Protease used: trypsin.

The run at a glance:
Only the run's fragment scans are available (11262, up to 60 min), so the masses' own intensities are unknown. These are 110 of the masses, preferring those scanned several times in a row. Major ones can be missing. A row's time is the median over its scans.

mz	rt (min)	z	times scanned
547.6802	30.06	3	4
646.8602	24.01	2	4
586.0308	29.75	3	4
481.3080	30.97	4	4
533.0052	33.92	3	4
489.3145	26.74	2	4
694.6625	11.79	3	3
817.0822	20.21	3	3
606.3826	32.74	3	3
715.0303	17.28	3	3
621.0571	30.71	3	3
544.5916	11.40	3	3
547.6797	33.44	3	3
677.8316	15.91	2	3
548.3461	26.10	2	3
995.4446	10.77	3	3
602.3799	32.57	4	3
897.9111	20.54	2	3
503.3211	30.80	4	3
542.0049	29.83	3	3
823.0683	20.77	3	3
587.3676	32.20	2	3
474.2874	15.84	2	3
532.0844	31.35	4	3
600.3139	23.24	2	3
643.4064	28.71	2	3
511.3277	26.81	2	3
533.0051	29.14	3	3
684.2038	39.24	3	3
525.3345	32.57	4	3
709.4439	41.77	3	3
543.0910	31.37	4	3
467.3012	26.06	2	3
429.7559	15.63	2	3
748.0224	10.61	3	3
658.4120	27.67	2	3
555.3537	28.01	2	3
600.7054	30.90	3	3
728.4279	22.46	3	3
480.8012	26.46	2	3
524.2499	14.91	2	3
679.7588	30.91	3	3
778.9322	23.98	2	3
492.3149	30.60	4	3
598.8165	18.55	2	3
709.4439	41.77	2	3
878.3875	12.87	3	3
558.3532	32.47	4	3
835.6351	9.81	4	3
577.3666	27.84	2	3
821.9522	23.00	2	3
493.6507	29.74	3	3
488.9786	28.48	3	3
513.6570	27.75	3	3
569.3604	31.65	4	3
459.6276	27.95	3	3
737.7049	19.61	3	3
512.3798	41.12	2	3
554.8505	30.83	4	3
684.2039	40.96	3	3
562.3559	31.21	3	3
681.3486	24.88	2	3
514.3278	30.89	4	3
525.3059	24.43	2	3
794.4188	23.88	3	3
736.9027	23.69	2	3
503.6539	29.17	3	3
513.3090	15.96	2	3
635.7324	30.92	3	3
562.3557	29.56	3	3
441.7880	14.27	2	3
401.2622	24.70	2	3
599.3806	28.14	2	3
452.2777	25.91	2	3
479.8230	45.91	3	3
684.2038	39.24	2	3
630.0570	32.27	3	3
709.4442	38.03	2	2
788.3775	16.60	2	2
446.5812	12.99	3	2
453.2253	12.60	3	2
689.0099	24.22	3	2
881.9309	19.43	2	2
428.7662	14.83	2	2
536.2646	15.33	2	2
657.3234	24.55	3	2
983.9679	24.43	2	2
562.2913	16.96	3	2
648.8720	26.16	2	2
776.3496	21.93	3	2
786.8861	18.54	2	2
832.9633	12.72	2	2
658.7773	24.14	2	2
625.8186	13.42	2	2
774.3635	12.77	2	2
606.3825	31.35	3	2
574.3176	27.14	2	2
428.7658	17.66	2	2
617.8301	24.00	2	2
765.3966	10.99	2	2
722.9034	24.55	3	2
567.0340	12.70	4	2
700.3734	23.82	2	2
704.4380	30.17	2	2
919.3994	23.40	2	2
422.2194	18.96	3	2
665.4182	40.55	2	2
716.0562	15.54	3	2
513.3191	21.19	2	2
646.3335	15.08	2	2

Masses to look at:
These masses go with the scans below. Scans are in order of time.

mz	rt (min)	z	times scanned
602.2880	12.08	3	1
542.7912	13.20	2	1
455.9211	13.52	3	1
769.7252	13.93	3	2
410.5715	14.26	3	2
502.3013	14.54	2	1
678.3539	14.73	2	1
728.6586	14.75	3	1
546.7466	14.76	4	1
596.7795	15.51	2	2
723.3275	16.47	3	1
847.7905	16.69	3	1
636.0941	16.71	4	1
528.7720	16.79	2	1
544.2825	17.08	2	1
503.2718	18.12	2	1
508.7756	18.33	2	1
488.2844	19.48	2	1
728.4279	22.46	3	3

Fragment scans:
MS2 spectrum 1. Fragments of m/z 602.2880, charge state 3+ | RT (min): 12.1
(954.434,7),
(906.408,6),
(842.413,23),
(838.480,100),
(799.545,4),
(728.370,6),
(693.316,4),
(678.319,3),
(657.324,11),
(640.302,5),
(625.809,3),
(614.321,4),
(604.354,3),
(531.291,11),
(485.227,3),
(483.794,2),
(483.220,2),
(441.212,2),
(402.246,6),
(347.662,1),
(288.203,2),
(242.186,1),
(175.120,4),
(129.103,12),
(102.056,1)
Ranking:
#1 LKDGENLENNM(ox)ENLR | 0.99
Fragment ions: 175.120 -> y1 +R, 288.203 -> y2 +L, 402.246 -> y3 +N, 531.291 -> y4 +E, 678.319 -> y5 +M(ox), 906.408 -> y7 +NN, 242.186 -> b2 +LK, 657.324 -> b6, 728.370 -> y6-CH4SO, 842.413 -> y7-CH4SO, 640.302 -> b6-NH3, 693.316 -> b12-H2O(2+), 102.056 -> Imm-E

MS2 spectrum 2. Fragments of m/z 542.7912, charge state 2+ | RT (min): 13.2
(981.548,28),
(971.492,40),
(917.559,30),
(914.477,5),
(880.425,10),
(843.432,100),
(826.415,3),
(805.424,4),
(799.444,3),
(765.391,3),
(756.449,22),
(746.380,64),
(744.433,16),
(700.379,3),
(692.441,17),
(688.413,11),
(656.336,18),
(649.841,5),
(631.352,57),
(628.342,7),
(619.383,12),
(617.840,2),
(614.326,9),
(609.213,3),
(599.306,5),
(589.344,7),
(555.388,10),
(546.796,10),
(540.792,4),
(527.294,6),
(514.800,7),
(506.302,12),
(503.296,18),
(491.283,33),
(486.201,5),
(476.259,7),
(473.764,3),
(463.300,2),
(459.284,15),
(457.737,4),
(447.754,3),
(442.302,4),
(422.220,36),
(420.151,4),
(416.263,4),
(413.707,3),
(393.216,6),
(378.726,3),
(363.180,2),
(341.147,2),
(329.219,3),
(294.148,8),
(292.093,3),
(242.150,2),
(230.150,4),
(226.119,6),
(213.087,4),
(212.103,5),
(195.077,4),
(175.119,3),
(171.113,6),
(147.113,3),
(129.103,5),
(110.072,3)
Ranking:
#1 LGAPDQGGLTR | 0.99
Fragment ions: 175.119 -> y1 +R, 503.296 -> y5, 631.352 -> y6 +Q, 746.380 -> y7 +D, 843.432 -> y8 +P, 422.220 -> y8(2+), 914.477 -> y9 +A, 457.737 -> y9(2+), 971.492 -> y10 +G, 171.113 -> b2 +LG, 242.150 -> b3 +A, 614.326 -> y6-NH3, 826.415 -> y8-NH3, 413.707 -> y8-NH3(2+), 213.087 -> internal-PD, 226.119 -> internal-GAP, 341.147 -> internal-PDQ

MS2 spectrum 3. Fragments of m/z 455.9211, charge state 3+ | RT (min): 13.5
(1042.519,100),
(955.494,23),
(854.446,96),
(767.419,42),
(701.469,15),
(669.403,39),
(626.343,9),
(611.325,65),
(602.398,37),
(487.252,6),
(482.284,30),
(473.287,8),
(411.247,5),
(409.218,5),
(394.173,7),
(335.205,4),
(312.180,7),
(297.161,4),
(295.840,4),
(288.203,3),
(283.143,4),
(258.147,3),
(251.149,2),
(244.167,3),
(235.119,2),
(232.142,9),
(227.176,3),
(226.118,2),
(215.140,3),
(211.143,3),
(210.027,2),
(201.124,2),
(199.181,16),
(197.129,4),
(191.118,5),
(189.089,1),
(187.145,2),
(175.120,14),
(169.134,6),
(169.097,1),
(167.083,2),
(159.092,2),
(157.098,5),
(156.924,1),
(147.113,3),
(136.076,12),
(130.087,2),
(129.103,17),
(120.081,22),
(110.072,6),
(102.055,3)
Ranking:
#1 ILPSTSGVEAVHR | 0.99
Fragment ions: 175.120 -> y1 +R, 312.180 -> y2 +H, 411.247 -> y3 +V, 482.284 -> y4 +A, 611.325 -> y5 +E, 767.419 -> y7 +GV, 854.446 -> y8 +S, 1042.519 -> y10 +ST, 227.176 -> b2 +IL, 955.494 -> b10, 297.161 -> y5-H2O(2+), 199.181 -> a2, 129.103 -> internal-GV-CO, 157.098 -> internal-GV, 189.089 -> internal-ST, 211.143 -> internal-LP, 102.055 -> Imm-E, 110.072 -> Imm-H

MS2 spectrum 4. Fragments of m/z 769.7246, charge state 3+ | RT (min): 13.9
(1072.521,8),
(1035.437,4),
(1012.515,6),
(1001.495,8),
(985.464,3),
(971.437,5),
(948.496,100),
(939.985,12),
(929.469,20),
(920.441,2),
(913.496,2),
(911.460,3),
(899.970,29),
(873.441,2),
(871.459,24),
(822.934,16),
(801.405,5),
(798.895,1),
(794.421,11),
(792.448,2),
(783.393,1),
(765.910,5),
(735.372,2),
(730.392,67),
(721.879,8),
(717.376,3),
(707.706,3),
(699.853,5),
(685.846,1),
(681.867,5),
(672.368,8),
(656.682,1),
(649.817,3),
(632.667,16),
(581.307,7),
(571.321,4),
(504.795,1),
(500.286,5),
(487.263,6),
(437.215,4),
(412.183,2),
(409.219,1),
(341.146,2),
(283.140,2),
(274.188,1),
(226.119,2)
Ranking:
#1 DAPGAPGPGGAPPQEGAAPRPLGNR | 0.90
Fragment ions: 681.867 -> y13(2+), 730.392 -> y14(2+) +P, 765.910 -> y15(2+) +A, 794.421 -> y16(2+) +G, 822.934 -> y17(2+) +G, 871.459 -> y18(2+) +P, 899.970 -> y19(2+) +G, 948.496 -> y20(2+) +P, 707.706 -> y23(3+) +PGA, 341.146 -> b4, 412.183 -> b5 +A, 792.448 -> y7-NH3, 721.879 -> y14-NH3(2+), 939.985 -> y20-NH3(2+), 1001.495 -> b23-NH3(2+), 226.119 -> internal-PQ, 283.140 -> internal-GAPG, 437.215 -> internal-PGPGGA

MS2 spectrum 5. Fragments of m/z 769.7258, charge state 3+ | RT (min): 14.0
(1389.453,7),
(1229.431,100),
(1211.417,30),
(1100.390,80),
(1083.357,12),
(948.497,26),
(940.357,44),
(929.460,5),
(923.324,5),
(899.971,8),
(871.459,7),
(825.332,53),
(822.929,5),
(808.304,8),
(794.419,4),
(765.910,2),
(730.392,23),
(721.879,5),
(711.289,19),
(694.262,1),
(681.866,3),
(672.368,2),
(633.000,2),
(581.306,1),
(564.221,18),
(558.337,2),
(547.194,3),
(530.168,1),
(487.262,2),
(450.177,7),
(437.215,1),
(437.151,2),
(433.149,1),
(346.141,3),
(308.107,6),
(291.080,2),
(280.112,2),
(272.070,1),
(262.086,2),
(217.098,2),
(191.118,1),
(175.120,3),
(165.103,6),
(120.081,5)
Same precursor as scan 4 and at about the same time. The peaks in common include that scan's y13(2+), y14(2+), y15(2+), y16(2+), y17(2+), y18(2+), y19(2+) and y20(2+).
Ranking:
#1 DAPGAPGPGGAPPQEGAAPRPLGNR | 0.90
Fragment ions: 175.120 -> y1 +R, 681.866 -> y13(2+), 730.392 -> y14(2+) +P, 765.910 -> y15(2+) +A, 794.419 -> y16(2+) +G, 822.929 -> y17(2+) +G, 871.459 -> y18(2+) +P, 899.971 -> y19(2+) +G, 948.497 -> y20(2+) +P, 721.879 -> y14-NH3(2+)

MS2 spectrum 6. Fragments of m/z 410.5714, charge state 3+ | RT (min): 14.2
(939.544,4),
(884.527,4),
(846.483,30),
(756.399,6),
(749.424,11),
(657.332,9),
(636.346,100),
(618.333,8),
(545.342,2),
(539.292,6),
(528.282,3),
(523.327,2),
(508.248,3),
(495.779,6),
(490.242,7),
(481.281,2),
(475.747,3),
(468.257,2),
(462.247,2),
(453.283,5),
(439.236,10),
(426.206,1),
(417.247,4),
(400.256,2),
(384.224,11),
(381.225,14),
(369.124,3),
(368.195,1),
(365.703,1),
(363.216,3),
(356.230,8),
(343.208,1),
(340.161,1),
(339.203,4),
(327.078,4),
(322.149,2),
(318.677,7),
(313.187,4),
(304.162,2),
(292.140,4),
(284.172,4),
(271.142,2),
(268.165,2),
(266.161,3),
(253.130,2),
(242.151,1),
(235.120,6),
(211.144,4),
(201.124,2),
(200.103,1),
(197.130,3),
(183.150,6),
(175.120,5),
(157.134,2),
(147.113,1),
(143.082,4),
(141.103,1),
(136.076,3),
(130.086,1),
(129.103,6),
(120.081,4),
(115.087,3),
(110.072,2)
Ranking:
#1 AAAGLPLPASPHK | 0.99
Fragment ions: 147.113 -> y1 +K, 284.172 -> y2 +H, 381.225 -> y3 +P, 468.257 -> y4 +S, 539.292 -> y5 +A, 636.346 -> y6 +P, 318.677 -> y6(2+), 846.483 -> y8 +PL, 143.082 -> b2 +AA, 271.142 -> b4 +AG, 384.224 -> b5 +L, 481.281 -> b6 +P, 129.103 -> y1-H2O, 130.086 -> y1-NH3, 266.161 -> y2-H2O, 363.216 -> y3-H2O, 618.333 -> y6-H2O, 253.130 -> b4-H2O, 115.087 -> a2, 356.230 -> a5, 453.283 -> a6, 183.150 -> internal-LP-CO, 200.103 -> internal-AAG, 211.144 -> internal-LP, 235.120 -> internal-PH, 242.151 -> internal-AGL, 268.165 -> internal-GLP, 313.187 -> internal-AAGL, 322.149 -> internal-SPH, 339.203 -> internal-AGLP, 490.242 -> internal-PASPH, 110.072 -> Imm-H

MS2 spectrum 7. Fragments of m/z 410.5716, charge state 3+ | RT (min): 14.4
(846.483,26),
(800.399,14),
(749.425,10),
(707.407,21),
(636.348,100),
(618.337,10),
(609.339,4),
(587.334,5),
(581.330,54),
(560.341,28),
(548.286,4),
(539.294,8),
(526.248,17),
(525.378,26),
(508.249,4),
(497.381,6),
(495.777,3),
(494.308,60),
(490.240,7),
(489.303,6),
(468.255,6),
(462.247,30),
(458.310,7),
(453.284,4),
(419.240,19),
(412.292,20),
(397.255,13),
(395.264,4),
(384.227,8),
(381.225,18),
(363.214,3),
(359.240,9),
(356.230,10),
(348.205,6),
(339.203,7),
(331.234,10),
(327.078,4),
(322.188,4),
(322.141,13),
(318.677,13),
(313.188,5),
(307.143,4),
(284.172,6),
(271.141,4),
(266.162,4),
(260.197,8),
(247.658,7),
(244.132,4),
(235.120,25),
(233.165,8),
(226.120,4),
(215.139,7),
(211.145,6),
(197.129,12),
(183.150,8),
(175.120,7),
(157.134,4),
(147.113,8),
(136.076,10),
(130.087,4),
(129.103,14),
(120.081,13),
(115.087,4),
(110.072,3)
Same precursor as scan 6 and at about the same time. Recurring here: that scan's y1, y2, y3, y4, y5, y6, y6(2+) and y8.
Ranking:
#1 AAAGLPLPASPHK | 0.99
Fragment ions: 147.113 -> y1 +K, 284.172 -> y2 +H, 381.225 -> y3 +P, 468.255 -> y4 +S, 539.294 -> y5 +A, 636.348 -> y6 +P, 318.677 -> y6(2+), 749.425 -> y7 +L, 846.483 -> y8 +P, 271.141 -> b4, 384.227 -> b5 +L, 129.103 -> y1-H2O, 130.087 -> y1-NH3, 266.162 -> y2-H2O, 363.214 -> y3-H2O, 226.120 -> y4-NH3(2+), 618.337 -> y6-H2O, 115.087 -> a2, 356.230 -> a5, 313.188 -> internal-AAGL, 339.203 -> internal-AGLP, 490.240 -> internal-PASPH, 110.072 -> Imm-H

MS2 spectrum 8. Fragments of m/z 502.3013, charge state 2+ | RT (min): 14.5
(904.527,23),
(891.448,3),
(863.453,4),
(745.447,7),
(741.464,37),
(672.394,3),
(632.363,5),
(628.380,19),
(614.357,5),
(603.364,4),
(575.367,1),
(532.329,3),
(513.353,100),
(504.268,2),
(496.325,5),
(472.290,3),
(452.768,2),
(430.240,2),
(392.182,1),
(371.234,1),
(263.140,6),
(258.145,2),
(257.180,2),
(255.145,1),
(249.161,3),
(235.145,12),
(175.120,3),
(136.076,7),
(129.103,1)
Ranking:
#1 VYIDPLKR | 0.99
Fragment ions: 175.120 -> y1 +R, 513.353 -> y4 +PLK, 257.180 -> y4(2+), 628.380 -> y5 +D, 741.464 -> y6 +I, 371.234 -> y6(2+), 904.527 -> y7 +Y, 452.768 -> y7(2+), 263.140 -> b2 +VY, 496.325 -> y4-NH3, 235.145 -> a2, 392.182 -> internal-YID, 136.076 -> Imm-Y
Apparently also in the isolation window: RVLYAC(cam)QLASAPR, 3+, precursor 502.27. Ions: 430.240 -> y4, 532.329 -> b4, 603.364 -> b5, 891.448 -> b7

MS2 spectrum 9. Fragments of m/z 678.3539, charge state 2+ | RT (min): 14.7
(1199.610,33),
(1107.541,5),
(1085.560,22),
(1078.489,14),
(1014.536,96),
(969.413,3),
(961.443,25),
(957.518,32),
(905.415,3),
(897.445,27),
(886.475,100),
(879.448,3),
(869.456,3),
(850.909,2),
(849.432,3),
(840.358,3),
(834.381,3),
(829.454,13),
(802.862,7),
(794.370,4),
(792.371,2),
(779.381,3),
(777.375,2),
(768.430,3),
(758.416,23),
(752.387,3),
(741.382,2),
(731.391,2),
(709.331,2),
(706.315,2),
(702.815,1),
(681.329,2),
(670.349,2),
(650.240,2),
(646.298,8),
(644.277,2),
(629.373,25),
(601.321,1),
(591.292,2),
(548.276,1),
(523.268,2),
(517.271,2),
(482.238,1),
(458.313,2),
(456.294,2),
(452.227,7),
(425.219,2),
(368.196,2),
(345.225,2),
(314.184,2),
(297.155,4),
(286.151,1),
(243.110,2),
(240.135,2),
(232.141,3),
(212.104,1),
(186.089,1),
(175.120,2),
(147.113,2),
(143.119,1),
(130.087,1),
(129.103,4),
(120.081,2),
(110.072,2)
Ranking:
#1 GVGGAGAGAEGNLIGR | 0.99
Fragment ions: 175.120 -> y1 +R, 232.141 -> y2 +G, 345.225 -> y3 +I, 458.313 -> y4 +L, 629.373 -> y6 +GN, 758.416 -> y7 +E, 829.454 -> y8 +A, 886.475 -> y9 +G, 957.518 -> y10 +A, 1014.536 -> y11 +G, 1085.560 -> y12 +A, 1199.610 -> y14 +GG, 741.382 -> y7-NH3, 869.456 -> y9-NH3, 452.227 -> b7-H2O, 709.331 -> b10-H2O, 1107.541 -> b14-NH3, 129.103 -> a2, 186.089 -> internal-GGA, 243.110 -> internal-GGAG

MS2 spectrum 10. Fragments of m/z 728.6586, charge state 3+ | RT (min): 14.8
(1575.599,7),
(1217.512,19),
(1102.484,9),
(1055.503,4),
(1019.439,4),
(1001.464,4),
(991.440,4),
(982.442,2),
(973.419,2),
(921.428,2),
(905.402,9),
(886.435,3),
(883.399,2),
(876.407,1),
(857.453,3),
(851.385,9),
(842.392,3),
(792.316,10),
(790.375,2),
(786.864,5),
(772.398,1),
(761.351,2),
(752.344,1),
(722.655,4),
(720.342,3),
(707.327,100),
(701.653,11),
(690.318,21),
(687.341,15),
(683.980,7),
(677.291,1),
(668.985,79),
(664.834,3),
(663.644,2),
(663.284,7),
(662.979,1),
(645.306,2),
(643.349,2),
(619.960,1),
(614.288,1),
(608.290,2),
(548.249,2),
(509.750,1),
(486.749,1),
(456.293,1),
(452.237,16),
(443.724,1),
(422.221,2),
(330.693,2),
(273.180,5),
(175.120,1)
Ranking:
#1 DFREDELNM(ox)DNEDRLTR | 0.99
Fragment ions: 175.120 -> y1 +R, 273.180 -> y4(2+) +RLT, 330.693 -> y5(2+) +D, 452.237 -> y7(2+) +NE, 509.750 -> y8(2+) +D, 761.351 -> y12(2+), 883.399 -> y14(2+) +ED, 690.318 -> y16(3+) +FR, 548.249 -> b4, 663.284 -> b5 +D, 792.316 -> b6 +E, 905.402 -> b7 +L, 1019.439 -> b8 +N, 643.349 -> y5-NH3, 772.398 -> y6-NH3, 886.435 -> y7-NH3, 443.724 -> y7-NH3(2+), 1001.464 -> y8-NH3, 752.344 -> y12-H2O(2+), 851.385 -> y14-CH4SO(2+), 1102.484 -> b9-CH4SO, 1217.512 -> b10-CH4SO, 707.327 -> precursor-CH4SO(3+), 722.655 -> precursor-H2O(3+)

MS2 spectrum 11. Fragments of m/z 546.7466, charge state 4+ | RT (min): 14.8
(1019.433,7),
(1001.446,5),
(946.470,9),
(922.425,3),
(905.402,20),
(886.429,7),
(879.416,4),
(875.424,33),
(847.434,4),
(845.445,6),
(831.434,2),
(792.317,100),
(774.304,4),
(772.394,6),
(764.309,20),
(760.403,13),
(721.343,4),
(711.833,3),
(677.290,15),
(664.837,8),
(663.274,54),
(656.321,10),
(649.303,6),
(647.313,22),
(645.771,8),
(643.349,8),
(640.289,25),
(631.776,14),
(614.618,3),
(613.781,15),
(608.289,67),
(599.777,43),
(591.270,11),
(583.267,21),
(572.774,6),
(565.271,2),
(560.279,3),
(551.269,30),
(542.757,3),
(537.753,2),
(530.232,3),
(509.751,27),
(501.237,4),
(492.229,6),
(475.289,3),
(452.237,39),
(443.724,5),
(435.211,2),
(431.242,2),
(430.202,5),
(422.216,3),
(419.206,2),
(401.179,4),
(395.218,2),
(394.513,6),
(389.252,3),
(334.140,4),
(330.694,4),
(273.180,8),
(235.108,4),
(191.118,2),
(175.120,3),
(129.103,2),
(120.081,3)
Same neutral mass as scan 10, at another charge and at about the same time. Shared peaks include that scan's b5, b6, b7, y1, y4(2+), y5(2+), y7(2+) and y8(2+).
Ranking:
#1 DFREDELNM(ox)DNEDRLTR | 0.99
Fragment ions: 175.120 -> y1 +R, 389.252 -> y3 +LT, 273.180 -> y4(2+) +R, 330.694 -> y5(2+) +D, 395.218 -> y6(2+) +E, 452.237 -> y7(2+) +N, 509.751 -> y8(2+) +D, 583.267 -> y9(2+) +M(ox), 640.289 -> y10(2+) +N, 419.206 -> b3 +DFR, 663.274 -> b5 +ED, 792.317 -> b6 +E, 905.402 -> b7 +L, 643.349 -> y5-NH3, 772.394 -> y6-NH3, 443.724 -> y7-NH3(2+), 501.237 -> y8-NH3(2+), 551.269 -> y9-CH4SO(2+), 608.289 -> y10-CH4SO(2+), 631.776 -> y10-NH3(2+), 530.232 -> b4-H2O, 774.304 -> b6-H2O, 235.108 -> a2, 401.179 -> internal-RED, 120.081 -> Imm-F
Apparently also in the isolation window: FADLSEAANR, 2+, precursor 547.27. Ions: 334.140 -> b3, 560.279 -> y5, 647.313 -> y6, 875.424 -> y8

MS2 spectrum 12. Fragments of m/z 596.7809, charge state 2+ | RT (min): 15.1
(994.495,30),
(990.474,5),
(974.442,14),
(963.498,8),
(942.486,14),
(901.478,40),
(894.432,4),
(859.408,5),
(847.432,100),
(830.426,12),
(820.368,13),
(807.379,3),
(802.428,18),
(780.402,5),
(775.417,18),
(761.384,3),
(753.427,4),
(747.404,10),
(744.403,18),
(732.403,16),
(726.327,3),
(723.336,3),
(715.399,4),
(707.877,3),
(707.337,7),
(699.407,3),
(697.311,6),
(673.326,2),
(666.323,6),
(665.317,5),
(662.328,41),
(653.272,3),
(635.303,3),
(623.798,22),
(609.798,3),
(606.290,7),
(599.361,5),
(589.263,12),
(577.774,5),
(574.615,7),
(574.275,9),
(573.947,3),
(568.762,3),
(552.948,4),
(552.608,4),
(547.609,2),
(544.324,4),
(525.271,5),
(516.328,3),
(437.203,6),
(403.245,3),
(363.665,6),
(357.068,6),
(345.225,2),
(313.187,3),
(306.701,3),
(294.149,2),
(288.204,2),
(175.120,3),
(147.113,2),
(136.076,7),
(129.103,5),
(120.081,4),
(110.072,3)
Ranking: not identified
A peptide near this m/z would explain some peaks: RVFITDDFHDM(ox)M(ox)PK, 3+, precursor 595.28. Ions: 147.113 -> y1, 403.245 -> b3, 516.328 -> b4, 732.403 -> b6, 847.432 -> b7, 994.495 -> b8

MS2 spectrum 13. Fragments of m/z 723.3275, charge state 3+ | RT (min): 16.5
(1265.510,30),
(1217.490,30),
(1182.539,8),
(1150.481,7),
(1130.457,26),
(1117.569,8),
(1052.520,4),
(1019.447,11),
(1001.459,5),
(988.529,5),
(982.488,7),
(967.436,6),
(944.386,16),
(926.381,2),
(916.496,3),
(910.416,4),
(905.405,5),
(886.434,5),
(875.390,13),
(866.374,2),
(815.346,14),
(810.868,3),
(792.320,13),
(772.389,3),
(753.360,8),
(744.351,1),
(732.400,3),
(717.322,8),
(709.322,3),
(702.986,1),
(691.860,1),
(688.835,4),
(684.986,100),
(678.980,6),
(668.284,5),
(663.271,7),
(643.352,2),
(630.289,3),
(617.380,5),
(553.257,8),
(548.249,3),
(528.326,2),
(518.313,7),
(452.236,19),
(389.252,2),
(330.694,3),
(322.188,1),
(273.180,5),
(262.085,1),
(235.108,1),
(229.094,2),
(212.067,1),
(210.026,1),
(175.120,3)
Compared with scan 10, this peptide measures about 15.99 Da lighter. The peaks in common include scan 10's b5, b6, b7, b8, y1, y4(2+), y5(2+) and y7(2+). Shifted by that mass, divided by the ion's charge: scan 10's y12(2+) to 753.360, y14(2+) to 875.390, y16(3+) to 684.986.
Ranking:
#1 DFREDELNMDNEDRLTR | 0.99
Fragment ions: 175.120 -> y1 +R, 389.252 -> y3 +LT, 273.180 -> y4(2+) +R, 330.694 -> y5(2+) +D, 452.236 -> y7(2+) +NE, 688.835 -> y11(2+), 753.360 -> y12(2+) +E, 810.868 -> y13(2+) +D, 875.390 -> y14(2+) +E, 684.986 -> y16(3+) +FR, 548.249 -> b4, 663.271 -> b5 +D, 792.320 -> b6 +E, 905.405 -> b7 +L, 1019.447 -> b8 +N, 1150.481 -> b9 +M, 1265.510 -> b10 +D, 528.326 -> y4-NH3, 643.352 -> y5-NH3, 772.389 -> y6-NH3, 886.434 -> y7-NH3, 1001.459 -> y8-NH3, 744.351 -> y12-H2O(2+), 866.374 -> y14-H2O(2+), 235.108 -> a2, 717.322 -> precursor-H2O(3+)

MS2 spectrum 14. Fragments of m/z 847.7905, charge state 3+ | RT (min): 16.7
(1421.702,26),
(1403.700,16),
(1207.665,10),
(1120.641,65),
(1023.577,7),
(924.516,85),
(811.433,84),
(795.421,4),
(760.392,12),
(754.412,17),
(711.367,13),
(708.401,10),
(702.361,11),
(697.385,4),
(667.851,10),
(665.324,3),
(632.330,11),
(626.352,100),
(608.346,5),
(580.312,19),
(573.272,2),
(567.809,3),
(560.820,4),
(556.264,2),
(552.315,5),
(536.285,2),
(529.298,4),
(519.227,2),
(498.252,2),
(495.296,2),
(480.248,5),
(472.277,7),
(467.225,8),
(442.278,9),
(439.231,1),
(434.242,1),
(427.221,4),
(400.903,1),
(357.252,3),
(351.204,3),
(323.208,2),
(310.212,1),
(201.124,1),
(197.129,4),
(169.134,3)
Ranking:
#1 LSEHLKPSLEEASPVLGGAPGPVEK | 0.99
Fragment ions: 472.277 -> y4, 529.298 -> y5 +G, 626.352 -> y6 +P, 697.385 -> y7 +A, 754.412 -> y8 +G, 811.433 -> y9 +G, 924.516 -> y10 +L, 1023.577 -> y11 +V, 1120.641 -> y12 +P, 560.820 -> y12(2+), 1207.665 -> y13 +S, 201.124 -> b2 +LS, 467.225 -> b4 +EH, 580.312 -> b5 +L, 708.401 -> b6 +K, 567.809 -> b10(2+), 632.330 -> b11(2+) +E, 667.851 -> b12(2+) +A, 1421.702 -> b13 +S, 711.367 -> b13(2+), 608.346 -> y6-H2O, 552.315 -> y12-NH3(2+), 760.392 -> y16-NH3(2+), 1403.700 -> b13-H2O, 702.361 -> b13-H2O(2+), 439.231 -> a4, 169.134 -> internal-PV-CO, 197.129 -> internal-PV, 310.212 -> internal-PVL, 351.204 -> internal-PGPV, 427.221 -> internal-PSLE, 480.248 -> internal-PGPVE, 495.296 -> internal-PVLGGA, 556.264 -> internal-PSLEE

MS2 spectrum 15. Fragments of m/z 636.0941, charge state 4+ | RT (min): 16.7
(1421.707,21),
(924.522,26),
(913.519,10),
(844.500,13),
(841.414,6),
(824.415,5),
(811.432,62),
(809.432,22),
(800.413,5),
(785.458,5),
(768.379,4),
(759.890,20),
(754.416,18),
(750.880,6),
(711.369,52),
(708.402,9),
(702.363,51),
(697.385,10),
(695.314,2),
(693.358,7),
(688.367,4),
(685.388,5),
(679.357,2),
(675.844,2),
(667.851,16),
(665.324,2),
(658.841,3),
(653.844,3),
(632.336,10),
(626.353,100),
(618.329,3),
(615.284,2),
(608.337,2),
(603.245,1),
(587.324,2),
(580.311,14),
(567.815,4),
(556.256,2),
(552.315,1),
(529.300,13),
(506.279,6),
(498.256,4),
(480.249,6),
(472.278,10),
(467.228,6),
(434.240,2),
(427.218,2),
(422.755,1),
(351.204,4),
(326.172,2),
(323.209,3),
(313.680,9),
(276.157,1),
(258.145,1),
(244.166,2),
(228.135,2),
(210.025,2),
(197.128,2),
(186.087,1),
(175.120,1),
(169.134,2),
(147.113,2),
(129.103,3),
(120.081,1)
The same neutral mass as scan 14, in a different charge state and at about the same time. Shared peaks include scan 14's b13(2+), y4, y5, y6, y7, y8, y9 and y10.
Ranking:
#1 LSEHLKPSLEEASPVLGGAPGPVEK | 0.99
Fragment ions: 147.113 -> y1 +K, 276.157 -> y2 +E, 472.278 -> y4 +PV, 529.300 -> y5 +G, 626.353 -> y6 +P, 313.680 -> y6(2+), 697.385 -> y7 +A, 754.416 -> y8 +G, 811.432 -> y9 +G, 924.522 -> y10 +L, 467.228 -> b4, 580.311 -> b5 +L, 708.402 -> b6 +K, 567.815 -> b10(2+), 632.336 -> b11(2+) +E, 667.851 -> b12(2+) +A, 711.369 -> b13(2+) +S, 759.890 -> b14(2+) +P, 809.432 -> b15(2+) +V, 129.103 -> y1-H2O, 258.145 -> y2-H2O, 608.337 -> y6-H2O, 552.315 -> y12-NH3(2+), 658.841 -> b12-H2O(2+), 702.363 -> b13-H2O(2+), 750.880 -> b14-H2O(2+), 800.413 -> b15-H2O(2+), 169.134 -> internal-PV-CO, 186.087 -> internal-GGA, 197.128 -> internal-PV, 228.135 -> internal-LGG, 326.172 -> internal-PVE, 351.204 -> internal-PGPV, 427.218 -> internal-PSLE, 480.249 -> internal-PGPVE

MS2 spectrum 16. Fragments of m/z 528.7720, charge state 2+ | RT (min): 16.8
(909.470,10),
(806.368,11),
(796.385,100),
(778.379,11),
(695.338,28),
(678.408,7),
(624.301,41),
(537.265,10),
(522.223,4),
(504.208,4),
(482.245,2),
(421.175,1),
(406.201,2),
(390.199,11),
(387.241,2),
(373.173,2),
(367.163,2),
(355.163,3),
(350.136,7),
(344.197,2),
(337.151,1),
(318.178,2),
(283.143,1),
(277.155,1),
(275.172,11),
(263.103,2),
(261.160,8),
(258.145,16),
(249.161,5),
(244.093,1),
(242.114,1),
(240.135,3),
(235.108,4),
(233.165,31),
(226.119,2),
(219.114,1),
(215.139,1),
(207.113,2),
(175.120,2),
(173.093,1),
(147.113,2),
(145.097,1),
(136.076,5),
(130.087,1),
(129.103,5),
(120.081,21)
Ranking:
#1 FLTASFDQK | 0.99
Fragment ions: 147.113 -> y1 +K, 275.172 -> y2 +Q, 390.199 -> y3 +D, 537.265 -> y4 +F, 624.301 -> y5 +S, 695.338 -> y6 +A, 796.385 -> y7 +T, 909.470 -> y8 +L, 261.160 -> b2 +FL, 129.103 -> y1-H2O, 130.087 -> y1-NH3, 258.145 -> y2-NH3, 373.173 -> y3-NH3, 778.379 -> y7-H2O, 344.197 -> b3-H2O, 233.165 -> a2, 145.097 -> internal-TA-CO, 173.093 -> internal-TA, 207.113 -> internal-SF-CO, 215.139 -> internal-LT, 235.108 -> internal-SF, 244.093 -> internal-DQ, 263.103 -> internal-FD, 350.136 -> internal-SFD, 421.175 -> internal-ASFD, 120.081 -> Imm-F

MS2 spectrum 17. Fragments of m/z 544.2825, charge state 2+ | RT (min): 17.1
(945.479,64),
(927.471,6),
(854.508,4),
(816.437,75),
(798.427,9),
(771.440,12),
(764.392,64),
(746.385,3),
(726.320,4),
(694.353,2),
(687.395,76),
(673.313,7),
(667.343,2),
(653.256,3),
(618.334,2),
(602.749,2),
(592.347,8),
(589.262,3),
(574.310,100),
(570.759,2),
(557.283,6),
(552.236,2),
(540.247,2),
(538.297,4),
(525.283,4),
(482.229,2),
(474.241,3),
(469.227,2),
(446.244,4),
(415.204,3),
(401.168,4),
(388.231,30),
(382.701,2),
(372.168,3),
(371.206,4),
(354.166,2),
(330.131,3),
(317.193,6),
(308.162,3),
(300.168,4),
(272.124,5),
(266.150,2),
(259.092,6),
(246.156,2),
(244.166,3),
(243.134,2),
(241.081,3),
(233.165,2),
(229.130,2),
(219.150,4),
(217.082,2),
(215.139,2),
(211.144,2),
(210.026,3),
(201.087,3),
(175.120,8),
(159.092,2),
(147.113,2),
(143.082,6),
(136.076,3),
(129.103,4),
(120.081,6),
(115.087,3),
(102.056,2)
Ranking:
#1 AAEELWAAAR | 0.99
Fragment ions: 175.120 -> y1 +R, 246.156 -> y2 +A, 317.193 -> y3 +A, 388.231 -> y4 +A, 574.310 -> y5 +W, 687.395 -> y6 +L, 816.437 -> y7 +E, 945.479 -> y8 +E, 143.082 -> b2 +AA, 272.124 -> b3 +E, 401.168 -> b4 +E, 229.130 -> y2-NH3, 300.168 -> y3-NH3, 371.206 -> y4-NH3, 557.283 -> y5-NH3, 798.427 -> y7-H2O, 927.471 -> y8-H2O, 115.087 -> a2, 201.087 -> internal-AE, 215.139 -> internal-EL-CO, 241.081 -> internal-EE-H2O, 243.134 -> internal-EL, 259.092 -> internal-EE, 330.131 -> internal-AEE, 102.056 -> Imm-E, 159.092 -> Imm-W

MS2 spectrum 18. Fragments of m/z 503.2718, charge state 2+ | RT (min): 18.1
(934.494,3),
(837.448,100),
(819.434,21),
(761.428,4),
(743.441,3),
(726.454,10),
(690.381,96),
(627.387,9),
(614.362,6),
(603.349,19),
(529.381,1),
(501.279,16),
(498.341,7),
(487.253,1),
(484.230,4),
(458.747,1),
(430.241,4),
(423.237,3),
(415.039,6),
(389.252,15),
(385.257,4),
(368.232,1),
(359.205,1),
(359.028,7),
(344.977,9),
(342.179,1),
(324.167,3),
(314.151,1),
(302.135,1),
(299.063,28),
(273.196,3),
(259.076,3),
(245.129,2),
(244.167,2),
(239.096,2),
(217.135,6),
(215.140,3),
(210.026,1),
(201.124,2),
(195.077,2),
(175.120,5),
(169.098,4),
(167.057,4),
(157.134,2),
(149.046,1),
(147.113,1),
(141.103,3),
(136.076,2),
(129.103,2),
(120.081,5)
Ranking:
#1 APFSVDLTR | 0.99
Fragment ions: 175.120 -> y1 +R, 389.252 -> y3 +LT, 603.349 -> y5 +VD, 690.381 -> y6 +S, 837.448 -> y7 +F, 934.494 -> y8 +P, 169.098 -> b2 +AP, 487.253 -> y4-NH3, 819.434 -> y7-H2O, 458.747 -> y8-H2O(2+), 141.103 -> a2, 215.140 -> internal-LT, 217.135 -> internal-PF-CO, 245.129 -> internal-PF, 302.135 -> internal-SVD, 120.081 -> Imm-F

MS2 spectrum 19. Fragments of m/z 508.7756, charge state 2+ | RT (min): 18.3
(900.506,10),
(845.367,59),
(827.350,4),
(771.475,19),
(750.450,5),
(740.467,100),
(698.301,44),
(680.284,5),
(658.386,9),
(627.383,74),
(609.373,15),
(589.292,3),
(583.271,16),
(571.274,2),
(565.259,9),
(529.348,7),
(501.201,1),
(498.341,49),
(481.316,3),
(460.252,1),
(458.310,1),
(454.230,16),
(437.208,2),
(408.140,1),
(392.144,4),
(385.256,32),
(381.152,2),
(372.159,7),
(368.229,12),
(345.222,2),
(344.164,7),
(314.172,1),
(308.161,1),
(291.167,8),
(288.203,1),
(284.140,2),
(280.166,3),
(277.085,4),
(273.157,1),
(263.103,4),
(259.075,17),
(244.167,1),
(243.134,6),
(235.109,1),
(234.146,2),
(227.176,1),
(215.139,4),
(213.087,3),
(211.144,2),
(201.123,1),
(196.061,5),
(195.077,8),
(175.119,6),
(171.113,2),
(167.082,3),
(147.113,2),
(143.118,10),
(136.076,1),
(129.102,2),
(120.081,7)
Ranking:
#1 EM(ox)IELPLR | 0.99
Fragment ions: 175.119 -> y1 +R, 288.203 -> y2 +L, 385.256 -> y3 +P, 498.341 -> y4 +L, 627.383 -> y5 +E, 740.467 -> y6 +I, 277.085 -> b2 +EM(ox), 368.229 -> y3-NH3, 481.316 -> y4-NH3, 609.373 -> y5-H2O, 213.087 -> b2-CH4SO, 259.075 -> b2-H2O, 372.159 -> b3-H2O, 501.201 -> b4-H2O, 211.144 -> internal-LP, 215.139 -> internal-IE-CO, 243.134 -> internal-IE
Apparently also in the isolation window: GLFDEYGSK, 2+, precursor 508.24. Ions: 147.113 -> y1, 171.113 -> b2, 234.146 -> y2, 291.167 -> y3, 454.230 -> y4, 583.271 -> y5, 698.301 -> y6, 845.367 -> y7

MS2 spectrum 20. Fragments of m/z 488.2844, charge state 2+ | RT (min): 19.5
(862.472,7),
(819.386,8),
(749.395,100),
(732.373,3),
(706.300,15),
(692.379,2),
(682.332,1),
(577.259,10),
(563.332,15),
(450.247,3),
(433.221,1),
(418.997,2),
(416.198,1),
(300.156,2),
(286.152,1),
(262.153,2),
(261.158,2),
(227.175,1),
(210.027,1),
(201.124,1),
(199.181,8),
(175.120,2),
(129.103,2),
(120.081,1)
Ranking:
#1 LIGELFQR | 0.99
Fragment ions: 175.120 -> y1 +R, 450.247 -> y3 +FQ, 563.332 -> y4 +L, 692.379 -> y5 +E, 749.395 -> y6 +G, 862.472 -> y7 +I, 227.175 -> b2 +LI, 286.152 -> y2-NH3, 433.221 -> y3-NH3, 732.373 -> y6-NH3, 199.181 -> a2, 300.156 -> internal-IGE, 120.081 -> Imm-F

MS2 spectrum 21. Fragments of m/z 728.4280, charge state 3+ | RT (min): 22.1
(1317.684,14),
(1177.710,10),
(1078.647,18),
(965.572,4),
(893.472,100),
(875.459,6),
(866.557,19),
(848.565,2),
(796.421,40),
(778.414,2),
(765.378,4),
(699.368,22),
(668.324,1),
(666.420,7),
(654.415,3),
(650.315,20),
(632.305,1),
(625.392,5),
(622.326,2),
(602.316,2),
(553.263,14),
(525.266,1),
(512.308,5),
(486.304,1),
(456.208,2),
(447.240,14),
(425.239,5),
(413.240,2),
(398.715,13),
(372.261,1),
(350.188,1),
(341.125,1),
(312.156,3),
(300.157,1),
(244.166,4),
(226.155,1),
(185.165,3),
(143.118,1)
Ranking:
#1 LVVEALKLPDVLPPPSAAEPK | 0.99
Fragment ions: 244.166 -> y2 +PK, 602.316 -> y6, 699.368 -> y7 +P, 350.188 -> y7(2+), 796.421 -> y8 +P, 398.715 -> y8(2+), 893.472 -> y9 +P, 447.240 -> y9(2+), 512.308 -> b5, 625.392 -> b6 +L, 1078.647 -> b10, 1177.710 -> b11 +V, 226.155 -> y2-H2O, 778.414 -> y8-H2O, 875.459 -> y9-H2O, 848.565 -> b8-H2O, 185.165 -> a2, 300.157 -> internal-VEA, 312.156 -> internal-PDV, 413.240 -> internal-VEAL, 425.239 -> internal-LPDV, 456.208 -> internal-PSAAE, 553.263 -> internal-PPSAAE

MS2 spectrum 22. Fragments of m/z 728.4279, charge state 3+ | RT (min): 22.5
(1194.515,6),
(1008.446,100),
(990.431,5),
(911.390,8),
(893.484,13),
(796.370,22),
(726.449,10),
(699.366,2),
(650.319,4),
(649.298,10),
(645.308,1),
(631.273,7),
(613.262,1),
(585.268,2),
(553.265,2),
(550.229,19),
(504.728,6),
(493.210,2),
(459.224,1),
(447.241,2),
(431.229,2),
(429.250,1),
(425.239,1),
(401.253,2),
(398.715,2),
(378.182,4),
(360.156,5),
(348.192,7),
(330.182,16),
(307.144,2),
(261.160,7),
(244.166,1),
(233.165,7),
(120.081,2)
The same precursor as scan 21 and at about the same time. Recurring here: scan 21's y2, y7, y8(2+), y9 and y9(2+).
Ranking:
#1 LVVEALKLPDVLPPPSAAEPK | 0.60
Fragment ions: 244.166 -> y2 +PK, 699.366 -> y7, 398.715 -> y8(2+) +P, 893.484 -> y9 +P, 447.241 -> y9(2+)

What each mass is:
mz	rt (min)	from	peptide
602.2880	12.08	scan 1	LKDGENLENNM(ox)ENLR
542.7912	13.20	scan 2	LGAPDQGGLTR
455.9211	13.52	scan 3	ILPSTSGVEAVHR
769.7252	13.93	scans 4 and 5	DAPGAPGPGGAPPQEGAAPRPLGNR
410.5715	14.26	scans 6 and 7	AAAGLPLPASPHK
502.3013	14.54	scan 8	VYIDPLKR
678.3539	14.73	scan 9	GVGGAGAGAEGNLIGR
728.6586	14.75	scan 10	DFREDELNM(ox)DNEDRLTR
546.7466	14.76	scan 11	DFREDELNM(ox)DNEDRLTR
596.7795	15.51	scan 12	no label
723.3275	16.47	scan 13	DFREDELNMDNEDRLTR
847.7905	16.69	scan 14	LSEHLKPSLEEASPVLGGAPGPVEK
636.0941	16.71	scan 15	LSEHLKPSLEEASPVLGGAPGPVEK
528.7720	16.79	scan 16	FLTASFDQK
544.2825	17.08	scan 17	AAEELWAAAR
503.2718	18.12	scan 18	APFSVDLTR
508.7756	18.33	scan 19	EM(ox)IELPLR
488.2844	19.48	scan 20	LIGELFQR
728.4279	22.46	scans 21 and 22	LVVEALKLPDVLPPPSAAEPK